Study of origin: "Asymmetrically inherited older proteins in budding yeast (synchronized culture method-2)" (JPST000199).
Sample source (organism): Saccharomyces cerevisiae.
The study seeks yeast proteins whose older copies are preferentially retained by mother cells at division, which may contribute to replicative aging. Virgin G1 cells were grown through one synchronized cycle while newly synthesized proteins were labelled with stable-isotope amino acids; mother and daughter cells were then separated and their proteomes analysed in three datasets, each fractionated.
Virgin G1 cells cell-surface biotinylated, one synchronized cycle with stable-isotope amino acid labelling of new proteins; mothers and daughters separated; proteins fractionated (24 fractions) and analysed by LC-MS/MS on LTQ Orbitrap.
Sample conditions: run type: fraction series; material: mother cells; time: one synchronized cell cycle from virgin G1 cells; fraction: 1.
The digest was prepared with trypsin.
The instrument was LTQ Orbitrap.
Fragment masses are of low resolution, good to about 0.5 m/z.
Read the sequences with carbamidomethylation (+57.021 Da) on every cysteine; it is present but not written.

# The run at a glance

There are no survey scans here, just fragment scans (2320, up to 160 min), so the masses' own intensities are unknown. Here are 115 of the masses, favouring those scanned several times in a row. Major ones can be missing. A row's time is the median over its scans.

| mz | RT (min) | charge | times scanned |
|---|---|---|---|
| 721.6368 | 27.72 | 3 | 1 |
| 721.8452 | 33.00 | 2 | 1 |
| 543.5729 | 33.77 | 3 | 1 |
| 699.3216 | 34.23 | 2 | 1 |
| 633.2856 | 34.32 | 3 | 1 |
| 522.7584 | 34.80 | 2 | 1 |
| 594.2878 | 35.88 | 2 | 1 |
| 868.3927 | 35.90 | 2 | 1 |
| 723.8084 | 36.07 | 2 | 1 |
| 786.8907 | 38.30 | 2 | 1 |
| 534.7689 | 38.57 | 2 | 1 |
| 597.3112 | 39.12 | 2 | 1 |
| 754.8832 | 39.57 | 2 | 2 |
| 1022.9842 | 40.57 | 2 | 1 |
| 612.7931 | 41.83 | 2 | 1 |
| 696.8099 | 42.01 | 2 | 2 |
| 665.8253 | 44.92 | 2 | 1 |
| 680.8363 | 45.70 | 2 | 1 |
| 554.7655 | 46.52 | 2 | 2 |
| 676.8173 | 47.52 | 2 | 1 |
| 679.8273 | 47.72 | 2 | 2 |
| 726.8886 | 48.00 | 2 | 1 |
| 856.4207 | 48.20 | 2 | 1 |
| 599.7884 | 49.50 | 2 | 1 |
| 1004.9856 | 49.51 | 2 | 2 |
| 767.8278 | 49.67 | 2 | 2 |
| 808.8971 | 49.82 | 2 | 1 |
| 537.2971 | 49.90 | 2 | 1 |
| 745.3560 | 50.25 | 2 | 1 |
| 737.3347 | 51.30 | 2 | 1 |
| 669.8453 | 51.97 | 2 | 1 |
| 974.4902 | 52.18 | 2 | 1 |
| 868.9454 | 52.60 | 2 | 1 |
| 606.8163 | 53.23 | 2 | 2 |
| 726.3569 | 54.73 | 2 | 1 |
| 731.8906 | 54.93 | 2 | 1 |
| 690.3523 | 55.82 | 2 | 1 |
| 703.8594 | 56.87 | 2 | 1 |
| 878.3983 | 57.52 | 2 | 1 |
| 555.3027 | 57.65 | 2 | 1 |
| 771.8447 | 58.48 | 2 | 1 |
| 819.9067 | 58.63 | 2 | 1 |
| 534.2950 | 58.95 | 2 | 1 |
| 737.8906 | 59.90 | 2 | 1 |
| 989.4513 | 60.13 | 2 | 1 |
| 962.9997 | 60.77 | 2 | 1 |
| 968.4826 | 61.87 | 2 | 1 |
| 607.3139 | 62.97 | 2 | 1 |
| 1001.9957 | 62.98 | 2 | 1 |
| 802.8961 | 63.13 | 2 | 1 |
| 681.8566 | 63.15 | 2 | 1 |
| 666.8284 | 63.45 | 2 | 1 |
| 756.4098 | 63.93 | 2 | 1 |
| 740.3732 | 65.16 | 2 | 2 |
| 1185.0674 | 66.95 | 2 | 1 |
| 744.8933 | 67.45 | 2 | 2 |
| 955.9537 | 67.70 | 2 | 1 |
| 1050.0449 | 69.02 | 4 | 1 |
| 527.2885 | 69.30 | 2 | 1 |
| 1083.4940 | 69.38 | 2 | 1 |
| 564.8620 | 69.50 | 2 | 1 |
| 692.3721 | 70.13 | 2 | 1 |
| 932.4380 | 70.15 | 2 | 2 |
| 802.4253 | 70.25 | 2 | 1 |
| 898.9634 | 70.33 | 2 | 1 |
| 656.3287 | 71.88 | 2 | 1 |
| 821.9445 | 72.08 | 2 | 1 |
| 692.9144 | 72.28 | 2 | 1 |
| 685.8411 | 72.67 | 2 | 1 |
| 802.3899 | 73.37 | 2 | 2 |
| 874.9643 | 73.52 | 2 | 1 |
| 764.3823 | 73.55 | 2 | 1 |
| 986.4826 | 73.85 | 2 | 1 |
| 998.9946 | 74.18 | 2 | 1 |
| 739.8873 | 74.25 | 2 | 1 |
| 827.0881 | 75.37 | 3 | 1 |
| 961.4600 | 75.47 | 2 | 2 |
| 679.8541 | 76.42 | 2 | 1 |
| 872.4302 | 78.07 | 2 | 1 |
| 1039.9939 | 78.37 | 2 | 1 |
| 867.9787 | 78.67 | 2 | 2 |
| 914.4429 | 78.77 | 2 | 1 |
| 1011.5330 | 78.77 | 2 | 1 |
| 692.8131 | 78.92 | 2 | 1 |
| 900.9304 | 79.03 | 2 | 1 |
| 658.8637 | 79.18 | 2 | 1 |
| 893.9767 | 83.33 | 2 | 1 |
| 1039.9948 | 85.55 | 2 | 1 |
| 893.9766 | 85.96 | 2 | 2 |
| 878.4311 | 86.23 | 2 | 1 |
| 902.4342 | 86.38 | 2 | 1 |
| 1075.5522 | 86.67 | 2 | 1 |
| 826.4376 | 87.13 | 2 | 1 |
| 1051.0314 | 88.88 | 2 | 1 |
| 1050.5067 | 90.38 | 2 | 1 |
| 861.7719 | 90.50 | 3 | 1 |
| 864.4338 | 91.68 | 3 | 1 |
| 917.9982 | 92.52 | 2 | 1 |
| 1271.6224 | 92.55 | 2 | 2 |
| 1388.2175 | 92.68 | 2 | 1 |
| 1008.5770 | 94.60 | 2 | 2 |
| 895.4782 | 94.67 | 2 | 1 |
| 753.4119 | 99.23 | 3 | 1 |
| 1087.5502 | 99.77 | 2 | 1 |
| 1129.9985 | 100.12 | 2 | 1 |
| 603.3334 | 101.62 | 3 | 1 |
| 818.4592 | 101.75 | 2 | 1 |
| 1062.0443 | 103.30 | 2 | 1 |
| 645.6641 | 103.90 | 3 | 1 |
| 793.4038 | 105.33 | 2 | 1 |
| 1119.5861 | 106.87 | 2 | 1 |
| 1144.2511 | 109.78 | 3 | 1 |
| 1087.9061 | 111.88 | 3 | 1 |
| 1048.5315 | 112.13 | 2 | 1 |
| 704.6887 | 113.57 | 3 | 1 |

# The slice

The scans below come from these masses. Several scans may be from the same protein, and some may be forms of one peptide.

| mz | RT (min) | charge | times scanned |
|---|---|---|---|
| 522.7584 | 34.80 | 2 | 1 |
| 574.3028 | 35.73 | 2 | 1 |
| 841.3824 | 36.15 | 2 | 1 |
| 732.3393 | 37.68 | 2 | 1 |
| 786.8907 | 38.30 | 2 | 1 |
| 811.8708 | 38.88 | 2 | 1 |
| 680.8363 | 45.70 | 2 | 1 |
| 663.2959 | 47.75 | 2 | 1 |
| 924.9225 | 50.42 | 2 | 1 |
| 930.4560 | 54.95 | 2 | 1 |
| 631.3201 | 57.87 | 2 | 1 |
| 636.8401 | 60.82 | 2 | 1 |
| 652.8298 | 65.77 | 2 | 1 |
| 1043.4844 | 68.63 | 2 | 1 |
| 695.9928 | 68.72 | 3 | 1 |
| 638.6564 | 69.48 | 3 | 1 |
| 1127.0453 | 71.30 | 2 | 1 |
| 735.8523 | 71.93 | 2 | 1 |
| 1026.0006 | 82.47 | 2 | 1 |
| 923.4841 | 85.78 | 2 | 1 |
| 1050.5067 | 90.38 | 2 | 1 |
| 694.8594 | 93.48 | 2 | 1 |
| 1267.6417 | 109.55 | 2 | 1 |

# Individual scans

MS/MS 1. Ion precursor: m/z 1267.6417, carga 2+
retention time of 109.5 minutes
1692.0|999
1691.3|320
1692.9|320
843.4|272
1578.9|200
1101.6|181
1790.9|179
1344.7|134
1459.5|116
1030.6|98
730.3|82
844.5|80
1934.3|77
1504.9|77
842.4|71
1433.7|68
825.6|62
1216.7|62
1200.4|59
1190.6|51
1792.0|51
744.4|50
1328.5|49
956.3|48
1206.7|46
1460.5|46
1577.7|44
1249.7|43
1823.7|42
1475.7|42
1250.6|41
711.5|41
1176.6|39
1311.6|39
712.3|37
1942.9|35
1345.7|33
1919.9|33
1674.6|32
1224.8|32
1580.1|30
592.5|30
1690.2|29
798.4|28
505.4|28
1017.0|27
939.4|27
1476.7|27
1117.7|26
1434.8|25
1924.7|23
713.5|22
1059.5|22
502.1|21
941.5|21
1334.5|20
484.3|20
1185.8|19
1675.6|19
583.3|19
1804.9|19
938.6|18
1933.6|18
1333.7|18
Ion assignments: y15 (1692.0); y15 isotope (1692.9); b8 (843.4); y16 (1790.9); b8 isotope (844.5); b8-H2O (825.6); b11 (1200.4); y16 isotope (1792.0); b7 (744.4); b12 (1328.5); y11 (1206.7); y14-NH3 (1577.7); b12-NH3 (1311.6); y18(2+) (1017.0); b5 (502.1); y12 (1334.5); b5-H2O (484.3)
Proposed peptide: IGMAEEIVPLFQVAWNDAANPDK(+6)
ID confidence: leaning
Other candidates: none
Source protein: Acetyl-CoA carboxylase (ACC1, Q00955), if the peptide is right

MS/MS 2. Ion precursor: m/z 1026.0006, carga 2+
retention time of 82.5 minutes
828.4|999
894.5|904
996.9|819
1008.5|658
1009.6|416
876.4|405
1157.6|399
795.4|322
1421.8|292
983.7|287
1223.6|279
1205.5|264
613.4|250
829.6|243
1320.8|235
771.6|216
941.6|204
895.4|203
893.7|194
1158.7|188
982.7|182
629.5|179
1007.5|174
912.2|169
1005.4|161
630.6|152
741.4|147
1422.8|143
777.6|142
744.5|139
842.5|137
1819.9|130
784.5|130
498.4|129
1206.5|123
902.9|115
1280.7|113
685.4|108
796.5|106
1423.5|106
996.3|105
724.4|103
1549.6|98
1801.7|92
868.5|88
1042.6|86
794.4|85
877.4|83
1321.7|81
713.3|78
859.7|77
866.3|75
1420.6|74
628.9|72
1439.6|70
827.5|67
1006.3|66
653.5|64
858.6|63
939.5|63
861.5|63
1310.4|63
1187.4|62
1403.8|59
Ion assignments: y7 (828.4); b7 (894.5); b7-H2O (876.4); y10 (1157.6); y12 (1421.8); b10 (1223.6); y5 (613.4); y7 isotope (829.6); y11 (1320.8); y8 (941.6); b7 isotope (895.4); y10 isotope (1158.7); y15(2+) (912.2); y6 (741.4); y12 isotope (1422.8); y4 (498.4); y6-NH3 (724.4); y14(2+) (868.5); y9 (1042.6); y11 isotope (1321.7); b6-H2O (713.3); y14-H2O(2+) (859.7); a7 (866.3); y12-H2O (1403.8)
Proposed peptide: VESWQTYDTISQDFLGR(+6)
ID confidence: confident
Other candidates: none
Source protein: Translation initiation factor eIF2B subunit epsilon (GCD6, P32501)

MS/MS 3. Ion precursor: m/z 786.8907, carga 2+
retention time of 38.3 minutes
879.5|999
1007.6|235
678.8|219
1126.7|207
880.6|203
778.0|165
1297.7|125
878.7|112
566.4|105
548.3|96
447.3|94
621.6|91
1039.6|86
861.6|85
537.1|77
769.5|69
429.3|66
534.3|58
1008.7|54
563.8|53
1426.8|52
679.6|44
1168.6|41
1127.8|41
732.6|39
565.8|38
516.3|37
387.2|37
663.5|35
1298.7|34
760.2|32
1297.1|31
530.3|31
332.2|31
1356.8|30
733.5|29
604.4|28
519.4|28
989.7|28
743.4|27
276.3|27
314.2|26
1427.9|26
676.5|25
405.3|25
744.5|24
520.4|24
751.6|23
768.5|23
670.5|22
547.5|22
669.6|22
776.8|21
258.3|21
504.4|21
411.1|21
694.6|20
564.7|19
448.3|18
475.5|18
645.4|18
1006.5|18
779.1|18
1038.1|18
Ion assignments: y7 (879.5); y11(2+) (678.8); y9 (1126.7); y7 isotope (880.6); prec-H2O(2+) (778.0); b4 (447.3); y10(2+) (621.6); y7-H2O (861.6); b4-H2O (429.3); y9 isotope (1127.8); b3 (332.2); y11 (1356.8); y12(2+) (743.4); b3-H2O (314.2); b6-H2O (676.5); y3 (411.1); b4 isotope (448.3)
Proposed peptide: SEDDLK(+6)PLEEEEK(+6)
ID confidence: confident
Other candidates: none
Source protein: Phosphatidylinositol transfer protein PDR16 (PDR16, P53860)

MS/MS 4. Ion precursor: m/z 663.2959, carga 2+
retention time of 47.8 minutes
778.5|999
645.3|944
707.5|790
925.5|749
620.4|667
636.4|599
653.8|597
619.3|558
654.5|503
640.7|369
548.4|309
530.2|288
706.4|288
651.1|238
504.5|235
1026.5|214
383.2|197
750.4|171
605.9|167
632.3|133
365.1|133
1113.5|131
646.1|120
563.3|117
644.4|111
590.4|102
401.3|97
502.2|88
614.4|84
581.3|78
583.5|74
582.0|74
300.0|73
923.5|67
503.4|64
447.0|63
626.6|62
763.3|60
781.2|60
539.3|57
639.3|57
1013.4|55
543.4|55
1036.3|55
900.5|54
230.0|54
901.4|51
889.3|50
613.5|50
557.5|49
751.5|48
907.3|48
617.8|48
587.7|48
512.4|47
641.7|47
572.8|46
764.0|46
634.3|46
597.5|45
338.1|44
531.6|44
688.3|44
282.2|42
Ion assignments: y7 (778.5); y6 (707.5); y8 (925.5); y5 (620.4); prec-H2O(2+) (653.8); b6 (619.3); b5 (548.4); b7 (706.4); y9 (1026.5); b4-H2O (383.2); y11(2+) (605.9); y10 (1113.5); y4 (563.3); b4 (401.3); b9 (923.5); b8 (763.3); b3-H2O (282.2)
Proposed peptide: DPSTFASGCLDR
ID confidence: confident
Other candidates: none
Source protein: Coatomer subunit beta' (SEC27, P41811)

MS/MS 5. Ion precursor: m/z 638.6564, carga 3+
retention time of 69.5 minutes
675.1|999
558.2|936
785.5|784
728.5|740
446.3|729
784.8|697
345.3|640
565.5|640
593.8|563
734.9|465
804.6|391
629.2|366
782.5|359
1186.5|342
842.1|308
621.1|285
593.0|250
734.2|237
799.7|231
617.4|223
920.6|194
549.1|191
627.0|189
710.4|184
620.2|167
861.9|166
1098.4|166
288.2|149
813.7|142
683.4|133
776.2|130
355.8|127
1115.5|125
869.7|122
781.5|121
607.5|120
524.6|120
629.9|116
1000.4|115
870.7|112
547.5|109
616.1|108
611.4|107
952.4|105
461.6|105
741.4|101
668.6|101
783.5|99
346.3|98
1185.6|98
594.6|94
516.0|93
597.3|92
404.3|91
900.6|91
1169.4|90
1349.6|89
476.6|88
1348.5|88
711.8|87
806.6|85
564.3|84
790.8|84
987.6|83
Ion assignments: nothing assigned
Proposed peptide: no peptide assigned

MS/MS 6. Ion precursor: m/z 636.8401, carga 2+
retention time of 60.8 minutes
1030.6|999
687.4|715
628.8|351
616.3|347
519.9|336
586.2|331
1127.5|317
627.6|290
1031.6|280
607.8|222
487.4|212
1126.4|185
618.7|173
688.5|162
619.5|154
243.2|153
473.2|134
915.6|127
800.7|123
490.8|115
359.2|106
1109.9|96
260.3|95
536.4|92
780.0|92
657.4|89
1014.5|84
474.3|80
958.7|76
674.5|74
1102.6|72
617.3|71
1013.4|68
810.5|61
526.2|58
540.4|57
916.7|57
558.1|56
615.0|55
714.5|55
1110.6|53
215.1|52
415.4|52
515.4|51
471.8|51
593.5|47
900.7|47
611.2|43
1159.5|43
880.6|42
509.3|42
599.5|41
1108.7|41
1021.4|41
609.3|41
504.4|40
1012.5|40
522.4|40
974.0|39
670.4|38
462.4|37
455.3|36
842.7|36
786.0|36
Ion assignments: y9 (1030.6); y6 (687.4); prec-NH3(2+) (628.8); y5 (616.3); b5 (586.2); y9 isotope (1031.6); y4 (487.4); y6 isotope (688.5); b2 (243.2); b4 (473.2); y8 (915.6); y7 (800.7); y2 (260.3); b6 (657.4); y5 isotope (617.3); b9 (1013.4); y8 isotope (916.7); a2 (215.1); y5-NH3 (599.5); b10-H2O (1108.7); y9-H2O (1012.5); y6-NH3 (670.4); b4-H2O (455.3)
Proposed peptide: IEDDIAENIIK
ID confidence: confident
Other candidates: none
Source protein: GTPase-activating protein GYP2 (MDR1, P53258)

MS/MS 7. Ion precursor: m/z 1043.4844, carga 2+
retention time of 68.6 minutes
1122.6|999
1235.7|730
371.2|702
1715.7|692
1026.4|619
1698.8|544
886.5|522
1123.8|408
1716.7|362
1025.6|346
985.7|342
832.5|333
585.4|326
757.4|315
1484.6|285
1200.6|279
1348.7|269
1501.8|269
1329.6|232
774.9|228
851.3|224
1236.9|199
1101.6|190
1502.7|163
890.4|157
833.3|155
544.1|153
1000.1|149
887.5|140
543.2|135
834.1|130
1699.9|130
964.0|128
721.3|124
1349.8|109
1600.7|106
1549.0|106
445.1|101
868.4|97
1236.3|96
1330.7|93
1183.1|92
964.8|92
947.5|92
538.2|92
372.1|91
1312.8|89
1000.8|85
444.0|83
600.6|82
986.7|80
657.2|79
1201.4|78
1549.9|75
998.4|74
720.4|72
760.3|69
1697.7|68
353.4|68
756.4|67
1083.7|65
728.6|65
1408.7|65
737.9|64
Ion assignments: y10 (1122.6); y11 (1235.7); y3 (371.2); b15 (1715.7); y8 (886.5); y10 isotope (1123.8); b15 isotope (1716.7); y9 (985.7); y15(2+) (832.5); y5 (585.4); y7 (757.4); b10 (1200.6); y12 (1348.7); b13 (1501.8); b11 (1329.6); y14(2+) (774.9); b7 (851.3); b9 (1101.6); b13 isotope (1502.7); y8 isotope (887.5); b6-NH3 (721.3); y12 isotope (1349.8); b14 (1600.7); y14 (1549.0); y8-H2O (868.4); b11 isotope (1330.7); b8-NH3 or b17-H2O(2+) (947.5); b4 (538.2); y3 isotope (372.1); y9 isotope (986.7); b10 isotope (1201.4); y14 isotope (1549.9); b6-H2O (720.4); b15-H2O (1697.7); y3-H2O (353.4); b9-H2O (1083.7)
Proposed peptide: CFDDAEIIHVEGDVDPVR
ID confidence: confident
Other candidates: none
Source protein: Obg-like ATPase 1 (OLA1, P38219)

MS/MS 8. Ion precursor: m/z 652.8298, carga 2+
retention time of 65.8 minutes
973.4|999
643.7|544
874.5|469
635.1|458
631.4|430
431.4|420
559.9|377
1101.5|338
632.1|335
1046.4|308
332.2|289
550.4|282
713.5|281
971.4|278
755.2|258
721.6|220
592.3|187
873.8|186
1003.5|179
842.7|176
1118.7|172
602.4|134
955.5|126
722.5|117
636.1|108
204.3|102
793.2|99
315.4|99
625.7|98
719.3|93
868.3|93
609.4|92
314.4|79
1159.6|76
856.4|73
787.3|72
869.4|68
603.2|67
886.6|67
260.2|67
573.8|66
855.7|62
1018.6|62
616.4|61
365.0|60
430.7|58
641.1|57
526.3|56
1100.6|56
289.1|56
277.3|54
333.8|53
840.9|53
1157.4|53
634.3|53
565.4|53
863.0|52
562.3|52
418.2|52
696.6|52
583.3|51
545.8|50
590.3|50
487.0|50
Ion assignments: prec-H2O(2+) (643.7); y9(2+) (559.9); y5 (550.4); y6 (713.5); y8 (971.4); b6 (755.2); b5 (592.3); y7 (842.7); y9 (1118.7); b7 (868.3); y9-H2O (1100.6)
Proposed peptide: DAFEEYLVQGK(+6)
ID confidence: confident
Other candidates: none
Source protein: Uncharacterized protein YMR196W (YMR196W, Q04336)

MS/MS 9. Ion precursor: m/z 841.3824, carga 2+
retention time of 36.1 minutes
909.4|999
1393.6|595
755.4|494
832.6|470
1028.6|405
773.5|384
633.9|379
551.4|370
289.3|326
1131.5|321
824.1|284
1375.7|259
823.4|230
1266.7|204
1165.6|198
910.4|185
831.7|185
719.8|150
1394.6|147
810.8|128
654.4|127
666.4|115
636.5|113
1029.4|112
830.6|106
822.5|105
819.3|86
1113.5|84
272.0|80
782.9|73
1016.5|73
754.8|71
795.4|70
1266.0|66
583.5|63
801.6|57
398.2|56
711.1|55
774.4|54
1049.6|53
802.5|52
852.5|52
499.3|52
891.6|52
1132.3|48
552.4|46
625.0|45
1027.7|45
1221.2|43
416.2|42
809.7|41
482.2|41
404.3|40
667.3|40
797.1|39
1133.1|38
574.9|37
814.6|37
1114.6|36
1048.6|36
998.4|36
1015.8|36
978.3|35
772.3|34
Ion assignments: y11 (1393.6); b3 (289.3); y11-H2O (1375.7); b11 (1165.6); y11 isotope (1394.6); a9 (822.5); b3-NH3 (272.0); y3-H2O (499.3); y5-H2O (814.6)
Proposed peptide: NSSGDNAGFEWWRR
ID confidence: leaning
Other candidates: none
Source protein: Mitochondrial inner membrane protease ATP23 (ATP23, P53722), if the peptide is right

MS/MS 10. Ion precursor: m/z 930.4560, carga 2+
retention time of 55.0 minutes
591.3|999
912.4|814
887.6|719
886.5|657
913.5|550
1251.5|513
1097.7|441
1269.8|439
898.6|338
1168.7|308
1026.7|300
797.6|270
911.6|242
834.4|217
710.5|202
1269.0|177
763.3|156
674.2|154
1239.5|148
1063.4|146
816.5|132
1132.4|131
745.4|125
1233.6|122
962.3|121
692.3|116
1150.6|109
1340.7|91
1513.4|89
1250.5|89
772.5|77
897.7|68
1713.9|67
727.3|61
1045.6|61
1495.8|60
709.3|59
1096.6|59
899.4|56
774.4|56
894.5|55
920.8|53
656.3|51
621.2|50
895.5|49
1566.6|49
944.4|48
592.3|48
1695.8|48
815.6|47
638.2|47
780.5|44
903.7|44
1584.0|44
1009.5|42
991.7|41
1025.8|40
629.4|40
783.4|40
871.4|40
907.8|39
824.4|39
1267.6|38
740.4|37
Ion assignments: y10 (1097.7); y8 (898.6); y11 (1168.7); y9 (1026.7); y7 (797.6); b9 (834.4); y6 (710.5); b8 (763.3); b7-H2O (674.2); y12 (1239.5); b11 (1063.4); b9-H2O (816.5); b12-H2O (1132.4); b8-H2O (745.4); b10 (962.3); b7 (692.3); b12 (1150.6); y13 (1340.7); b11-H2O (1045.6); y8 isotope (899.4); b6 (621.2); b10-H2O (944.4); y7-NH3 (780.5); y9-NH3 (1009.5)
Proposed peptide: SDTDTTAAAQTSLPFAEK(+6)
ID confidence: confident
Other candidates: none
Source protein: Epsin-5 (ENT5, Q03769)

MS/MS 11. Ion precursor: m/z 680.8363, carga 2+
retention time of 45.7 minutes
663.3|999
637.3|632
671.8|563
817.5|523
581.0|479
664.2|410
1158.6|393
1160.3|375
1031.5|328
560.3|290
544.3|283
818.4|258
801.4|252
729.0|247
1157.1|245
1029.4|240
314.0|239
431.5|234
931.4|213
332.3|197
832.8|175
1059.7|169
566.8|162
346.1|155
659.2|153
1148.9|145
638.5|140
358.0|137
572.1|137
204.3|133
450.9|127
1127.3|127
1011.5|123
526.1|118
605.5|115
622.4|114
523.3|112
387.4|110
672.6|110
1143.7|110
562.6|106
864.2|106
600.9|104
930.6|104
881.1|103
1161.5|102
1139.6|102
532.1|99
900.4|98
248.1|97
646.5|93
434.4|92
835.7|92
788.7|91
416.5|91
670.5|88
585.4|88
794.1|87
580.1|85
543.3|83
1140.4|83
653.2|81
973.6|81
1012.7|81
Ion assignments: y11(2+) (637.3); prec-H2O(2+) (671.8); y7 (817.5); y10(2+) (581.0); y10 (1160.3); y9 (1031.5); y5 (560.3); b5 (544.3); y7 isotope (818.4); b7 (801.4); b9 (1029.4); y4 (431.5); y3 (332.3); y2 (204.3); b9-H2O (1011.5); b5-H2O (526.1); b8 (930.6); y10 isotope (1161.5); b10-H2O (1139.6); y5-NH3 (543.3); b10-H2O isotope (1140.4)
Proposed peptide: SIEDVQEEVQGK
ID confidence: confident
Other candidates: none
Source protein: Conserved oligomeric Golgi complex subunit 8 (COG8, Q04632)

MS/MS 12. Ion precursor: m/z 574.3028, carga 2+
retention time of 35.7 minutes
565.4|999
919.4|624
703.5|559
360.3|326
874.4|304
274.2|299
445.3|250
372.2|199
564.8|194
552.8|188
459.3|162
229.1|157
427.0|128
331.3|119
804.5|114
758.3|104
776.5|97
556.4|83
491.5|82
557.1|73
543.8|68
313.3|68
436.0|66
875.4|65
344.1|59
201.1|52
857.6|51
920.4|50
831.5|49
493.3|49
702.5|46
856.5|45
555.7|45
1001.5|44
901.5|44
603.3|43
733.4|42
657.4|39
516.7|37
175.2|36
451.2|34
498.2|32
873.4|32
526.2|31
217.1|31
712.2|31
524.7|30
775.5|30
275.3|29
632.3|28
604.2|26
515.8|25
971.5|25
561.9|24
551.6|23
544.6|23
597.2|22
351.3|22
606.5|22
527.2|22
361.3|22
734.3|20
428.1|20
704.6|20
Ion assignments: prec-H2O(2+) (565.4); y8 (919.4); y6 (703.5); y3-H2O (360.3); b4 (445.3); b2 (229.1); y7 (804.5); y4 (491.5); b3 (344.1); a2 (201.1); y8 isotope (920.4); y8-H2O (901.5); b6 (657.4); y5 (606.5); y6 isotope (704.6)
Proposed peptide: VEDTPDLPQK(+6)
ID confidence: confident
Other candidates: none
Source protein: Sulfite reductase [NADPH] subunit beta (MET5, P47169)

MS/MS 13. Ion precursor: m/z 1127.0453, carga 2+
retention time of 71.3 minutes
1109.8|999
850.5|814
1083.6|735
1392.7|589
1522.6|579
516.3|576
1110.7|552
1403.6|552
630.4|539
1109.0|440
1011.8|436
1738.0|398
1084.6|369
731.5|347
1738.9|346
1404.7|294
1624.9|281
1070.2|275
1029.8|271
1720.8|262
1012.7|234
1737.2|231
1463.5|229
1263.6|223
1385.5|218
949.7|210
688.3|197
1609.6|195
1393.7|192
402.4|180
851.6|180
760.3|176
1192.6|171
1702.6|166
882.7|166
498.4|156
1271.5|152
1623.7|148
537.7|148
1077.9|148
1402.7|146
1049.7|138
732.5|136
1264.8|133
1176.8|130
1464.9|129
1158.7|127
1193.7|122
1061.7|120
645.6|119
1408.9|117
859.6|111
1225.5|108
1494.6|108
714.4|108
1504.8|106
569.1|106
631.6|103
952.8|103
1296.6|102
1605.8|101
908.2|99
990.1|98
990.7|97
Ion assignments: y8 (850.5); y13 (1392.7); b13 (1403.6); y16 (1738.9); b13 isotope (1404.7); y16-H2O (1720.8); y12 (1263.6); b13-H2O (1385.5); y13 isotope (1393.7); y8 isotope (851.6); y11 (1192.6); y12 isotope (1264.8); y11 isotope (1193.7)
Proposed peptide: GVQDDFQAEADQVLTNPNTGK(+6)
ID confidence: fairly confident
Other candidates: none
Source protein: Low-affinity glucose transporter HXT3 (HXT3, P32466)

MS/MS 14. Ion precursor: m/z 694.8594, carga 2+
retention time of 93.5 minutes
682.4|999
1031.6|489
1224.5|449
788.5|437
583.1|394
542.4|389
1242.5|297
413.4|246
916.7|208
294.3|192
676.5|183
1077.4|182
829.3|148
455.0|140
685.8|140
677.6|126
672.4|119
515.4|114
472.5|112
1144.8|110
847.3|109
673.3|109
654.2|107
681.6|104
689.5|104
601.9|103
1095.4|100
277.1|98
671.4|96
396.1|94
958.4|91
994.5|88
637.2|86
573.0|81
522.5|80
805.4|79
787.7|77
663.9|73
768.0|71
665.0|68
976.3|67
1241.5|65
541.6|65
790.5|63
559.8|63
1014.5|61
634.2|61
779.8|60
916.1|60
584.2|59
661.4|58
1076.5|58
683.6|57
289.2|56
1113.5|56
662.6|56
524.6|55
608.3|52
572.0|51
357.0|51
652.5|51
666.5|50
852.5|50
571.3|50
Ion assignments: b6-H2O (682.4); y8 (1031.6); y6 (788.5); y4 (542.4); y3 (413.4); y7 (916.7); prec-H2O(2+) (685.8); y5-NH3 or a6 (672.4); y9 (1144.8); b7 (847.3); y5 (689.5); y5-H2O (671.4); b8-H2O (958.4); y9(2+) (573.0); b8 (976.3); y8-NH3 (1014.5); b6-H2O isotope (683.6)
Proposed peptide: EDIDQVFELFK(+6)
ID confidence: confident
Other candidates: none
Source protein: Glycylpeptide N-tetradecanoyltransferase (NMT1, P14743)

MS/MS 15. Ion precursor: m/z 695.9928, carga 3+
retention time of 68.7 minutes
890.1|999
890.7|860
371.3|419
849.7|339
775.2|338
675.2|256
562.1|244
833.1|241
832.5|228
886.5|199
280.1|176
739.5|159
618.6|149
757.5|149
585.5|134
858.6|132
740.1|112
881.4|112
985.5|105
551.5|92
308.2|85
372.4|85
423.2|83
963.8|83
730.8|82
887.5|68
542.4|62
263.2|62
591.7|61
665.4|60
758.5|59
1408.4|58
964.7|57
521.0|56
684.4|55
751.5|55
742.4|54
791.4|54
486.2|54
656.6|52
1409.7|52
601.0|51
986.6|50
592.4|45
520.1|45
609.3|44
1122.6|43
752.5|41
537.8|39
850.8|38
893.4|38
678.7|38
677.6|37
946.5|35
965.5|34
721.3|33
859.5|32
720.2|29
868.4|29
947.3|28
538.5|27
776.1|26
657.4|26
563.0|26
Same neutral mass as scan 7, in a different charge state and at about the same time. Recurring here: scan 7's y3, y5, y7, y8, y9, y10, y14(2+) and y15(2+).
Ion assignments: y16(2+) (890.1); y3 (371.3); b15-H2O(2+) (849.7); y14(2+) (775.2); y12(2+) (675.2); y10(2+) (562.1); y15(2+) (832.5); y8 (886.5); a2 (280.1); y13(2+) or y7-H2O (739.5); y11(2+) (618.6); y7 (757.5); y5 (585.5); b15(2+) (858.6); y9 (985.5); b9(2+) (551.5); b2 (308.2); y3 isotope (372.4); b3 (423.2); y17(2+) (963.8); y13-H2O(2+) or y13-NH3(2+) (730.8); y8 isotope (887.5); b9-H2O(2+) (542.4); b11(2+) (665.4); y7 isotope (758.5); b13(2+) (751.5); b13-H2O(2+) (742.4); y4 (486.2); b10(2+) (601.0); y9 isotope (986.6); b4-H2O (520.1); b5 (609.3); y10 (1122.6); b8-H2O (946.5); b6-H2O (720.2)
Proposed peptide: CFDDAEIIHVEGDVDPVR
ID confidence: confident
Other candidates: none
Source protein: Obg-like ATPase 1 (OLA1, P38219)

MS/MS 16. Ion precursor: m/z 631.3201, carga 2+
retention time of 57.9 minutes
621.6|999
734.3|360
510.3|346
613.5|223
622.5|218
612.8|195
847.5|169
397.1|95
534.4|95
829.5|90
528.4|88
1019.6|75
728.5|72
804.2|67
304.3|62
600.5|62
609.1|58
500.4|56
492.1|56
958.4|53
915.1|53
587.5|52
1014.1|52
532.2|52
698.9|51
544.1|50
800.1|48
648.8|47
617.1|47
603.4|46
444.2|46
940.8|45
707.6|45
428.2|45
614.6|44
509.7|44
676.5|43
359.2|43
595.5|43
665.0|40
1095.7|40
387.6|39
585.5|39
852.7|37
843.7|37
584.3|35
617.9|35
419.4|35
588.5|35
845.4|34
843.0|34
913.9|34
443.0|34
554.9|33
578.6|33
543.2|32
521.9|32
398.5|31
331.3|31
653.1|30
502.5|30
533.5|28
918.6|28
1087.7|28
Ion assignments: y5 (621.6); y6 (734.3); y9(2+) or b5-H2O (510.3); a6 (613.5); y7 (847.5); y4 (534.4); y7-H2O (829.5); b5 (528.4); y9 (1019.6); b7 (728.5); y2 (304.3); a5 (500.4); y5-H2O (603.4); y3 (419.4); y8 (918.6); b10 (1087.7)
Proposed peptide: ELTALLSDDER
ID confidence: confident
Other candidates: none
Source protein: Epsin-1 (ENT1, Q12518)

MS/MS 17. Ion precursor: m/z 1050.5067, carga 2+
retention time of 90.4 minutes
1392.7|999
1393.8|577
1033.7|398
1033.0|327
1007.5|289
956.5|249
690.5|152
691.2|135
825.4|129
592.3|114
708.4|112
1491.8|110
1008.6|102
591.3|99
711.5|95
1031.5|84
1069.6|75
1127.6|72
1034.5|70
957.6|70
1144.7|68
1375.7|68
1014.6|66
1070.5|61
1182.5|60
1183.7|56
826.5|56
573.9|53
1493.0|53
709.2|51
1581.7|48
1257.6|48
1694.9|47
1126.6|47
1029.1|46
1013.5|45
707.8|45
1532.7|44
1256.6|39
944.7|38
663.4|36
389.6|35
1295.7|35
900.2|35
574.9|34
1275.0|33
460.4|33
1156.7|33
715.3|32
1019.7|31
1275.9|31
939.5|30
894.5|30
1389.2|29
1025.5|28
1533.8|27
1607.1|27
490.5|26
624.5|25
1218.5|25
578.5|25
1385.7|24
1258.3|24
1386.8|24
Ion assignments: y12 (1392.7); y12 isotope (1393.8); y8 (956.5); b6-H2O (690.5); y7 (825.4); b5-NH3 (592.3); b6 (708.4); y13 (1491.8); b5-H2O (591.3); y6 (711.5); b9 (1031.5); y9 (1069.6); b10-NH3 (1127.6); y8 isotope (957.6); b10 (1144.7); y12-NH3 (1375.7); b9-NH3 (1014.6); y9 isotope (1070.5); y7 isotope (826.5); y13 isotope (1493.0); b6 isotope (709.2); b10-H2O (1126.6); b9-H2O (1013.5); y11 (1295.7); y8-NH3 (939.5); y5 (624.5)
Proposed peptide: QYDSDVPLLLMNSFNTDK
ID confidence: confident
Other candidates: none
Source protein: UTP--glucose-1-phosphate uridylyltransferase (UGP1, P32861)

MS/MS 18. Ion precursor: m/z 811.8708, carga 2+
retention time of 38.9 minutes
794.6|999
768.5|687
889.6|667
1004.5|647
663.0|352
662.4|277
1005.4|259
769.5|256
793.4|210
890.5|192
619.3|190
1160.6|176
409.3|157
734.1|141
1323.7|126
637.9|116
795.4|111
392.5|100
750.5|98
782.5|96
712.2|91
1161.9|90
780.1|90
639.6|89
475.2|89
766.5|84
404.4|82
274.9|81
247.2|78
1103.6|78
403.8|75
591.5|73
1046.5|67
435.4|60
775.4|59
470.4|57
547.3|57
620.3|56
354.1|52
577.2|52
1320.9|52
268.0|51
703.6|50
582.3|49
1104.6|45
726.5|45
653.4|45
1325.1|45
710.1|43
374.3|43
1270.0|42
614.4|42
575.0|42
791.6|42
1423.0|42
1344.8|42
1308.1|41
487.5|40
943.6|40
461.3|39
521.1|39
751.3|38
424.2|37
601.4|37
Ion assignments: y8 (889.6); y9 (1004.5); y12(2+) (662.4); y9 isotope (1005.4); y8 isotope (890.5); b6 (619.3); y11 (1160.6); y12 (1323.7); y13(2+) (712.2); y10 (1103.6); a6 (591.5); b10 (1046.5); a4 (435.4); y7-NH3 (775.4); b6 isotope (620.3); y5 (577.2); y10 isotope (1104.6); b6-H2O (601.4)
Proposed peptide: AEVYGVDPTNESGER
ID confidence: confident
Other candidates: none
Source protein: Chorismate mutase (ARO7, P32178)

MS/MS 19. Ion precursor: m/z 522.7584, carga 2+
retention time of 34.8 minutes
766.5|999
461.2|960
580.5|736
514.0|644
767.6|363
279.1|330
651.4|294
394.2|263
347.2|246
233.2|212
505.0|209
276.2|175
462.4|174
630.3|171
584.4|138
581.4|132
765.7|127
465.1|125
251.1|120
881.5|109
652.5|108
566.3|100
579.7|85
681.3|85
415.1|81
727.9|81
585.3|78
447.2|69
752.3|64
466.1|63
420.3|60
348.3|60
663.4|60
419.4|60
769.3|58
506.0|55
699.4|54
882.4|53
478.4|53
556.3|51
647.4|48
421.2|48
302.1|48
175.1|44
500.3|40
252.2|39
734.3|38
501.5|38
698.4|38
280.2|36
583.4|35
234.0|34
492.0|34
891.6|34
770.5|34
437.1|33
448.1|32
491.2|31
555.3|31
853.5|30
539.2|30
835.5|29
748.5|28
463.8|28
Ion assignments: y7 (766.5); y5 (580.5); prec-H2O(2+) (514.0); y7 isotope (767.6); b2 (279.1); y6 (651.4); b3 (394.2); y5 isotope (581.4); b4 (465.1); a2 (251.1); y8 (881.5); y6 isotope (652.5); b4-H2O (447.2); y8 isotope (882.4); y7-H2O (748.5)
Proposed peptide: YDDALNATR(+6)
ID confidence: confident
Other candidates: none
Source protein: Heat shock protein 60, mitochondrial (HSP60, P19882)

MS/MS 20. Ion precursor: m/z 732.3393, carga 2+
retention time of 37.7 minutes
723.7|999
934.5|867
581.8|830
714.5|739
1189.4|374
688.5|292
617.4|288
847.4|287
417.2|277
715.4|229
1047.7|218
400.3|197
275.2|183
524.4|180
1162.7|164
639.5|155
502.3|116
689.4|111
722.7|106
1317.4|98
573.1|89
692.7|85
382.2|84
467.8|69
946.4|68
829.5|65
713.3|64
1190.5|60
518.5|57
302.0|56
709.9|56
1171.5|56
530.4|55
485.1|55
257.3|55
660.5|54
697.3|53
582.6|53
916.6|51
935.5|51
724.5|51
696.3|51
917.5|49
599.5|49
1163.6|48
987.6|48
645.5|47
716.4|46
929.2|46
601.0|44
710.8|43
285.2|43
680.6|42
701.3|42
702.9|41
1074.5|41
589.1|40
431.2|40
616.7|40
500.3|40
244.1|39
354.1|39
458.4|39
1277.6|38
Ion assignments: prec-H2O(2+) (723.7); y8 (934.5); y10(2+) (581.8); b6-H2O or y6-H2O (714.5); b10 (1189.4); y5 or b5 (617.4); y7 or b7 (847.4); b3 (417.2); y9 (1047.7); y2 (275.2); y9(2+) (524.4); y10 (1162.7); y11(2+) (639.5); a4 (502.3); b11 (1317.4); y10-H2O(2+) (573.1); y8(2+) (467.8); b8 (946.4); b10 isotope (1190.5); y4 (518.5); b10-H2O (1171.5); b4 (530.4); y2-H2O (257.3); y8-H2O (916.6); y8 isotope (935.5); y10 isotope (1163.6); b9 (1074.5); y4-H2O (500.3); y11 (1277.6)
Proposed peptide: WDDISDDVQDKK
ID confidence: confident
Other candidates: none
Source protein: Lysophospholipase 1 (PLB1, P39105)

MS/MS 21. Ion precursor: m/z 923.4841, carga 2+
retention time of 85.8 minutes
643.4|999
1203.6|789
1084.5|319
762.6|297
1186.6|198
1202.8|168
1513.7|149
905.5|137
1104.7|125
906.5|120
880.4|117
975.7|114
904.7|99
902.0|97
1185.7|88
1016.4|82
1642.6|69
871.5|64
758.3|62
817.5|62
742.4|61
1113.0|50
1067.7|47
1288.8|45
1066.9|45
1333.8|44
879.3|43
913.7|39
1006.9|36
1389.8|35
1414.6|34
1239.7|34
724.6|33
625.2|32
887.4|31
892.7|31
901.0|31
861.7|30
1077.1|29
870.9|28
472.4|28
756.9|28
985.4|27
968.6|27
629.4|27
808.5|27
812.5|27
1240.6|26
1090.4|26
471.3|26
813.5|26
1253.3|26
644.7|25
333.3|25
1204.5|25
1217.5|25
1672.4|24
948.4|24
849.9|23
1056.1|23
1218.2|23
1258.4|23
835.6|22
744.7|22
Ion assignments: b10 (1084.5); y7 (762.6); y10 (1104.7); y9 (975.7); b8 (871.5); b7 (742.4); b10-NH3 (1067.7); y12 (1288.8); y8 (861.7); b9 (985.4); b9-NH3 (968.6); b6 (629.4)
Proposed peptide: GEIEEAIENVLPNVEGK(+6)
ID confidence: fairly confident
Other candidates: none
Source protein: Coatomer subunit beta' (SEC27, P41811)

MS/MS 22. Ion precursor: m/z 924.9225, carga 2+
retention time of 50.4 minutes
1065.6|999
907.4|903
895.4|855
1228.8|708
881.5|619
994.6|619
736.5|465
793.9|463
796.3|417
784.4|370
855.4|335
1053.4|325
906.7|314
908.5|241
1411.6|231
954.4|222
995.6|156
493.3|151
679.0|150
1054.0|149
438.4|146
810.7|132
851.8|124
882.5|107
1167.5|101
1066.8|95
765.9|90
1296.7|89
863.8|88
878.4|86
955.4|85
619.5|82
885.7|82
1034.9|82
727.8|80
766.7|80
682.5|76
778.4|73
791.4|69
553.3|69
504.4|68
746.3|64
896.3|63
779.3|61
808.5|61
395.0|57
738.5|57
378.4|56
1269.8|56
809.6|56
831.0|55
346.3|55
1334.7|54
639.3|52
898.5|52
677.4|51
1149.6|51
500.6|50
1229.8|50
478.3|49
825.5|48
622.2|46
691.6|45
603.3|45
Ion assignments: y10 (1065.6); y8 (895.4); y11 (1228.8); y9 (994.6); y13(2+) (736.5); y14(2+) (793.9); y7 (796.3); b6 (784.4); b7 (855.4); b9 (1053.4); b12 (1411.6); b8 (954.4); y9 isotope (995.6); b4 (493.3); y12(2+) (679.0); y4 (438.4); y15(2+) or b15(2+) (851.8); b10 (1167.5); y10 isotope (1066.8); b11 (1296.7); y8-NH3 (878.4); b8 isotope (955.4); y6 (682.5); y5 (553.3); y8 isotope (896.3); b3 (378.4); b10-H2O (1149.6); y11 isotope (1229.8); b5-H2O (603.3)
Proposed peptide: FDDDKYAVVNEDGSFK
ID confidence: confident
Other candidates: none
Source protein: Cell wall protein CWP1 (CWP1, P28319)

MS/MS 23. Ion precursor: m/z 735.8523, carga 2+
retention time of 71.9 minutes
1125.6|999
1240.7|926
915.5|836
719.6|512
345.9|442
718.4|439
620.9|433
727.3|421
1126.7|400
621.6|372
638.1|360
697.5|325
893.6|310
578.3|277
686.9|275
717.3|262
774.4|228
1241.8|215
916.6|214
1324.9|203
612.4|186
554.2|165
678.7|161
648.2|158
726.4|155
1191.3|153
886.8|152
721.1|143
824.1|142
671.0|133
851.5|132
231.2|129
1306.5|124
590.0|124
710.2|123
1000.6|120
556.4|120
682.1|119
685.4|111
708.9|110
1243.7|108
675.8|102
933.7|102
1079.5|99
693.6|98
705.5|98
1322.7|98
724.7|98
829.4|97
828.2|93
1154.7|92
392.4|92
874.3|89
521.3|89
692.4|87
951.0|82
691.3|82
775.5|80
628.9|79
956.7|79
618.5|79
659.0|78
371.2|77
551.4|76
Ion assignments: y10 (1125.6); y11 (1240.7); y8 (915.5); y11(2+) (620.9); prec-H2O(2+) (727.3); y10 isotope (1126.7); y6 (697.5); b7 (774.4); y11 isotope (1241.8); y8 isotope (916.6); b2 (231.2); b5 (556.4); y12(2+) (685.4); b7 isotope (775.5)
Proposed peptide: TEDPISMLGEMNK(+6)
ID confidence: confident
Other candidates: none
Source protein: 27S pre-rRNA (guanosine(2922)-2'-O)-methyltransferase (SPB1, P25582)

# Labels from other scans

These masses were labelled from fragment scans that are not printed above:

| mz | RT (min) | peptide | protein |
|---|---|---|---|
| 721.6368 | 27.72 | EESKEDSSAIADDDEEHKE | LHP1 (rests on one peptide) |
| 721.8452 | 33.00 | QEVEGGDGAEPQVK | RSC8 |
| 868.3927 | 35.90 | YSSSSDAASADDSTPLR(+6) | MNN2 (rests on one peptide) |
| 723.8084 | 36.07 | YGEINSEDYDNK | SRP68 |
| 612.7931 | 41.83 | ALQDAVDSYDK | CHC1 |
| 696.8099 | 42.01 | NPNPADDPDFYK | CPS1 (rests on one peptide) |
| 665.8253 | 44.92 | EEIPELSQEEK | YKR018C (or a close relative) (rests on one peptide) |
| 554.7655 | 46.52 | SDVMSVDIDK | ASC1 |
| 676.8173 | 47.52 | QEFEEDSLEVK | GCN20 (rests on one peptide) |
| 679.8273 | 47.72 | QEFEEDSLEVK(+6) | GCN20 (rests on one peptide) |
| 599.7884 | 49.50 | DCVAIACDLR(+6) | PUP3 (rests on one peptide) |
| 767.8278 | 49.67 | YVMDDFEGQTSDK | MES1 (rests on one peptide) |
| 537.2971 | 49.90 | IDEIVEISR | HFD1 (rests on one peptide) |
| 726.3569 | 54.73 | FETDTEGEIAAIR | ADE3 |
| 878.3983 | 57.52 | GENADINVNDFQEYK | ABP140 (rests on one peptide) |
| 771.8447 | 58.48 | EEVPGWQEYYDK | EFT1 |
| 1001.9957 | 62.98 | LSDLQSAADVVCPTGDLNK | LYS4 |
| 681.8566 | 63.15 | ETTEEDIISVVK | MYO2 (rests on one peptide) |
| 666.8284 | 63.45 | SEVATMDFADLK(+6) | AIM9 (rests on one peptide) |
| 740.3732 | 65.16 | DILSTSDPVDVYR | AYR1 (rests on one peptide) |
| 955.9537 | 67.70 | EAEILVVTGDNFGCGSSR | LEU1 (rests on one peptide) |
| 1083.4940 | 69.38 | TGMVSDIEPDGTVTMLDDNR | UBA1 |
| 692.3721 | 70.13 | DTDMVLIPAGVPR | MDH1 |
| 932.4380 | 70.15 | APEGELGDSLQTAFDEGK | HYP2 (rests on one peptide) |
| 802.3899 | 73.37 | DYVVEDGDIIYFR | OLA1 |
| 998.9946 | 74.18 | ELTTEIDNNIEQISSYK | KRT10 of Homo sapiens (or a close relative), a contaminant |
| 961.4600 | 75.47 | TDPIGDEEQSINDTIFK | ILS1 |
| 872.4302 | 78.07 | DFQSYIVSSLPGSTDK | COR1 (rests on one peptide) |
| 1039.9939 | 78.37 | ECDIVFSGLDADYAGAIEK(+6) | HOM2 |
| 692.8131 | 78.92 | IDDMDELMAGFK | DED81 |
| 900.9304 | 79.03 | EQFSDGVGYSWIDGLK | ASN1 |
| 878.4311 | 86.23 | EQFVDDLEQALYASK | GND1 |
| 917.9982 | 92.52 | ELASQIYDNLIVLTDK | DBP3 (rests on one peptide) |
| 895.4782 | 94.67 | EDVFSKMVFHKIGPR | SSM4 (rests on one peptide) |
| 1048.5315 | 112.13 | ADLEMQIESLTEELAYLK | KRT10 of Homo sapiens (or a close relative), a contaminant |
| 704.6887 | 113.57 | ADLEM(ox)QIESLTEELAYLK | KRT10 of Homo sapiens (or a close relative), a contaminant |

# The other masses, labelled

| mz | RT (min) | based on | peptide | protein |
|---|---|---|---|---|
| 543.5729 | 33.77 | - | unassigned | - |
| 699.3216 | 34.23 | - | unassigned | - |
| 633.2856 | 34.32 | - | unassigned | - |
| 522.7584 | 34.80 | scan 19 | YDDALNATR(+6) | HSP60 |
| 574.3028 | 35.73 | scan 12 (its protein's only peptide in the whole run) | VEDTPDLPQK(+6) | MET5 (rests on one peptide) |
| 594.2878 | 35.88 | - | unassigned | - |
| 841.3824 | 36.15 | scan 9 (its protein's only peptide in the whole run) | NSSGDNAGFEWWRR (uncertain) | ATP23, if the peptide is right (rests on one peptide) |
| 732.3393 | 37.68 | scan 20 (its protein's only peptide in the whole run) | WDDISDDVQDKK | PLB1 (rests on one peptide) |
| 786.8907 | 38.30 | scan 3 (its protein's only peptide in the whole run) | SEDDLK(+6)PLEEEEK(+6) | PDR16 (rests on one peptide) |
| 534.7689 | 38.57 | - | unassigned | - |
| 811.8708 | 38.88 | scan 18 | AEVYGVDPTNESGER | ARO7 |
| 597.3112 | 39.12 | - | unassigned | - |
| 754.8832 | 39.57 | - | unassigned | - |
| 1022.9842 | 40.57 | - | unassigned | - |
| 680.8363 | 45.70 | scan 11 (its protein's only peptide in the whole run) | SIEDVQEEVQGK | COG8 (rests on one peptide) |
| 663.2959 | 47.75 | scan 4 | DPSTFASGCLDR | SEC27 |
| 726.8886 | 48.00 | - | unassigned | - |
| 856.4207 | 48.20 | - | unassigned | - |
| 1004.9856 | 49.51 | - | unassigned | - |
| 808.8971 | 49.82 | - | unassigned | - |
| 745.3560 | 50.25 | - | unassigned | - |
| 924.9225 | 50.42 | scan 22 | FDDDKYAVVNEDGSFK | CWP1 |
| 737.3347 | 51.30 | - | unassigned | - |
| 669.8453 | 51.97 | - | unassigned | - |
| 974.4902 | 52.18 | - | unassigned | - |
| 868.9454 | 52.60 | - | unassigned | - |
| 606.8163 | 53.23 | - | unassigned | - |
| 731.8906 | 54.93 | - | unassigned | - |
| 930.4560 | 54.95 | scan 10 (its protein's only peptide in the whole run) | SDTDTTAAAQTSLPFAEK(+6) | ENT5 (rests on one peptide) |
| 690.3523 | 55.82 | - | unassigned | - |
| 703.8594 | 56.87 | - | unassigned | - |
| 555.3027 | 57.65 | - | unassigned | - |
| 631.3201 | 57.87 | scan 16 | ELTALLSDDER | ENT1 |
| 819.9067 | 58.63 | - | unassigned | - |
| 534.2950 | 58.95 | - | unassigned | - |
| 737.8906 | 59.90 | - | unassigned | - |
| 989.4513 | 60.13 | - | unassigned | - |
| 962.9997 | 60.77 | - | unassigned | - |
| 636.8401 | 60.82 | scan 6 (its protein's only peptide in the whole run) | IEDDIAENIIK | MDR1 (rests on one peptide) |
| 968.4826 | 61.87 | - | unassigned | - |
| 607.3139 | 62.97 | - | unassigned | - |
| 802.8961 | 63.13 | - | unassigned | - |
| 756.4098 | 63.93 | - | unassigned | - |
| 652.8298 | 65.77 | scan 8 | DAFEEYLVQGK(+6) | YMR196W |
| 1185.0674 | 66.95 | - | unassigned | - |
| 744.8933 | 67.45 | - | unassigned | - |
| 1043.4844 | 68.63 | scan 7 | CFDDAEIIHVEGDVDPVR | OLA1 |
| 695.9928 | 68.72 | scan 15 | CFDDAEIIHVEGDVDPVR | OLA1 |
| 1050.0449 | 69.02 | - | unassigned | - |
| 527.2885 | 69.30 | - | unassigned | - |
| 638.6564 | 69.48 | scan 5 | unassigned | - |
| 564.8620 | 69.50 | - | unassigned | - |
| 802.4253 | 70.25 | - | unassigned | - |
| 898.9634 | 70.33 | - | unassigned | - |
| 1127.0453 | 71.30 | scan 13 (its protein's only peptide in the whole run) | GVQDDFQAEADQVLTNPNTGK(+6) | HXT3 (rests on one peptide) |
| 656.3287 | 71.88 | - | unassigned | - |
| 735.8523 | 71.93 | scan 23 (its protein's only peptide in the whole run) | TEDPISMLGEMNK(+6) | SPB1 (rests on one peptide) |
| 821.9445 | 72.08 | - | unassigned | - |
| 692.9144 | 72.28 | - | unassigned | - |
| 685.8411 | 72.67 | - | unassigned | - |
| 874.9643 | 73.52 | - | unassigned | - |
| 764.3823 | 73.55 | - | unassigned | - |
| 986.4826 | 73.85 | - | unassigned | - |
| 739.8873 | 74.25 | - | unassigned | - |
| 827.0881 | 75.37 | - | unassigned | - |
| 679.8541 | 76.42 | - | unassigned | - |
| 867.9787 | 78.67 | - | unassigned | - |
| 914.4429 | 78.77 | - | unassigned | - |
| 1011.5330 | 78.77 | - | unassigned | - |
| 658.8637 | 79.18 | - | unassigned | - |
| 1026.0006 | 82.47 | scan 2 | VESWQTYDTISQDFLGR(+6) | GCD6 |
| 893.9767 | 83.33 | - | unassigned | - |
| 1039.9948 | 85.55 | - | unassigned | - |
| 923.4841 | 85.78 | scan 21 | GEIEEAIENVLPNVEGK(+6) | SEC27 |
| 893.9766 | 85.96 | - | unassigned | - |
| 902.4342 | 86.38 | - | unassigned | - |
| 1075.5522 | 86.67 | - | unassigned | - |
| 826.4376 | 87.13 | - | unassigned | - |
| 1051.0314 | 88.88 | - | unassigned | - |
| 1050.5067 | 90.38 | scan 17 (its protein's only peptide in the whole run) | QYDSDVPLLLMNSFNTDK | UGP1 (rests on one peptide) |
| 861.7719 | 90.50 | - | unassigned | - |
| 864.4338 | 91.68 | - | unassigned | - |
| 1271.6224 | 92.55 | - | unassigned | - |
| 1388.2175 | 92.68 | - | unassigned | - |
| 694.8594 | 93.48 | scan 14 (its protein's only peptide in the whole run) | EDIDQVFELFK(+6) | NMT1 (rests on one peptide) |
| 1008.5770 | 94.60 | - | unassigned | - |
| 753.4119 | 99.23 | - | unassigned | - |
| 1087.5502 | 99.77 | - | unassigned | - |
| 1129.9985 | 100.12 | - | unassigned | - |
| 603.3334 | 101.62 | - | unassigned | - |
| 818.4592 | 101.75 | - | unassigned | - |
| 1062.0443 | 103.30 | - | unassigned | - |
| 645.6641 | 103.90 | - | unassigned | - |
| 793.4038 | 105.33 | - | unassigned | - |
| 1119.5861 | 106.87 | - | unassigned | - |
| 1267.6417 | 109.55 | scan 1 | IGMAEEIVPLFQVAWNDAANPDK(+6) (uncertain) | ACC1, if the peptide is right |
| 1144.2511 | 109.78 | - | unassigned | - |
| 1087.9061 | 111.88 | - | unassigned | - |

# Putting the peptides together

- Scans 4 and 21: 2 peptides of Coatomer subunit beta' (SEC27, P41811). These scans cover residues 152-163 and 613-629 of its 889 residues.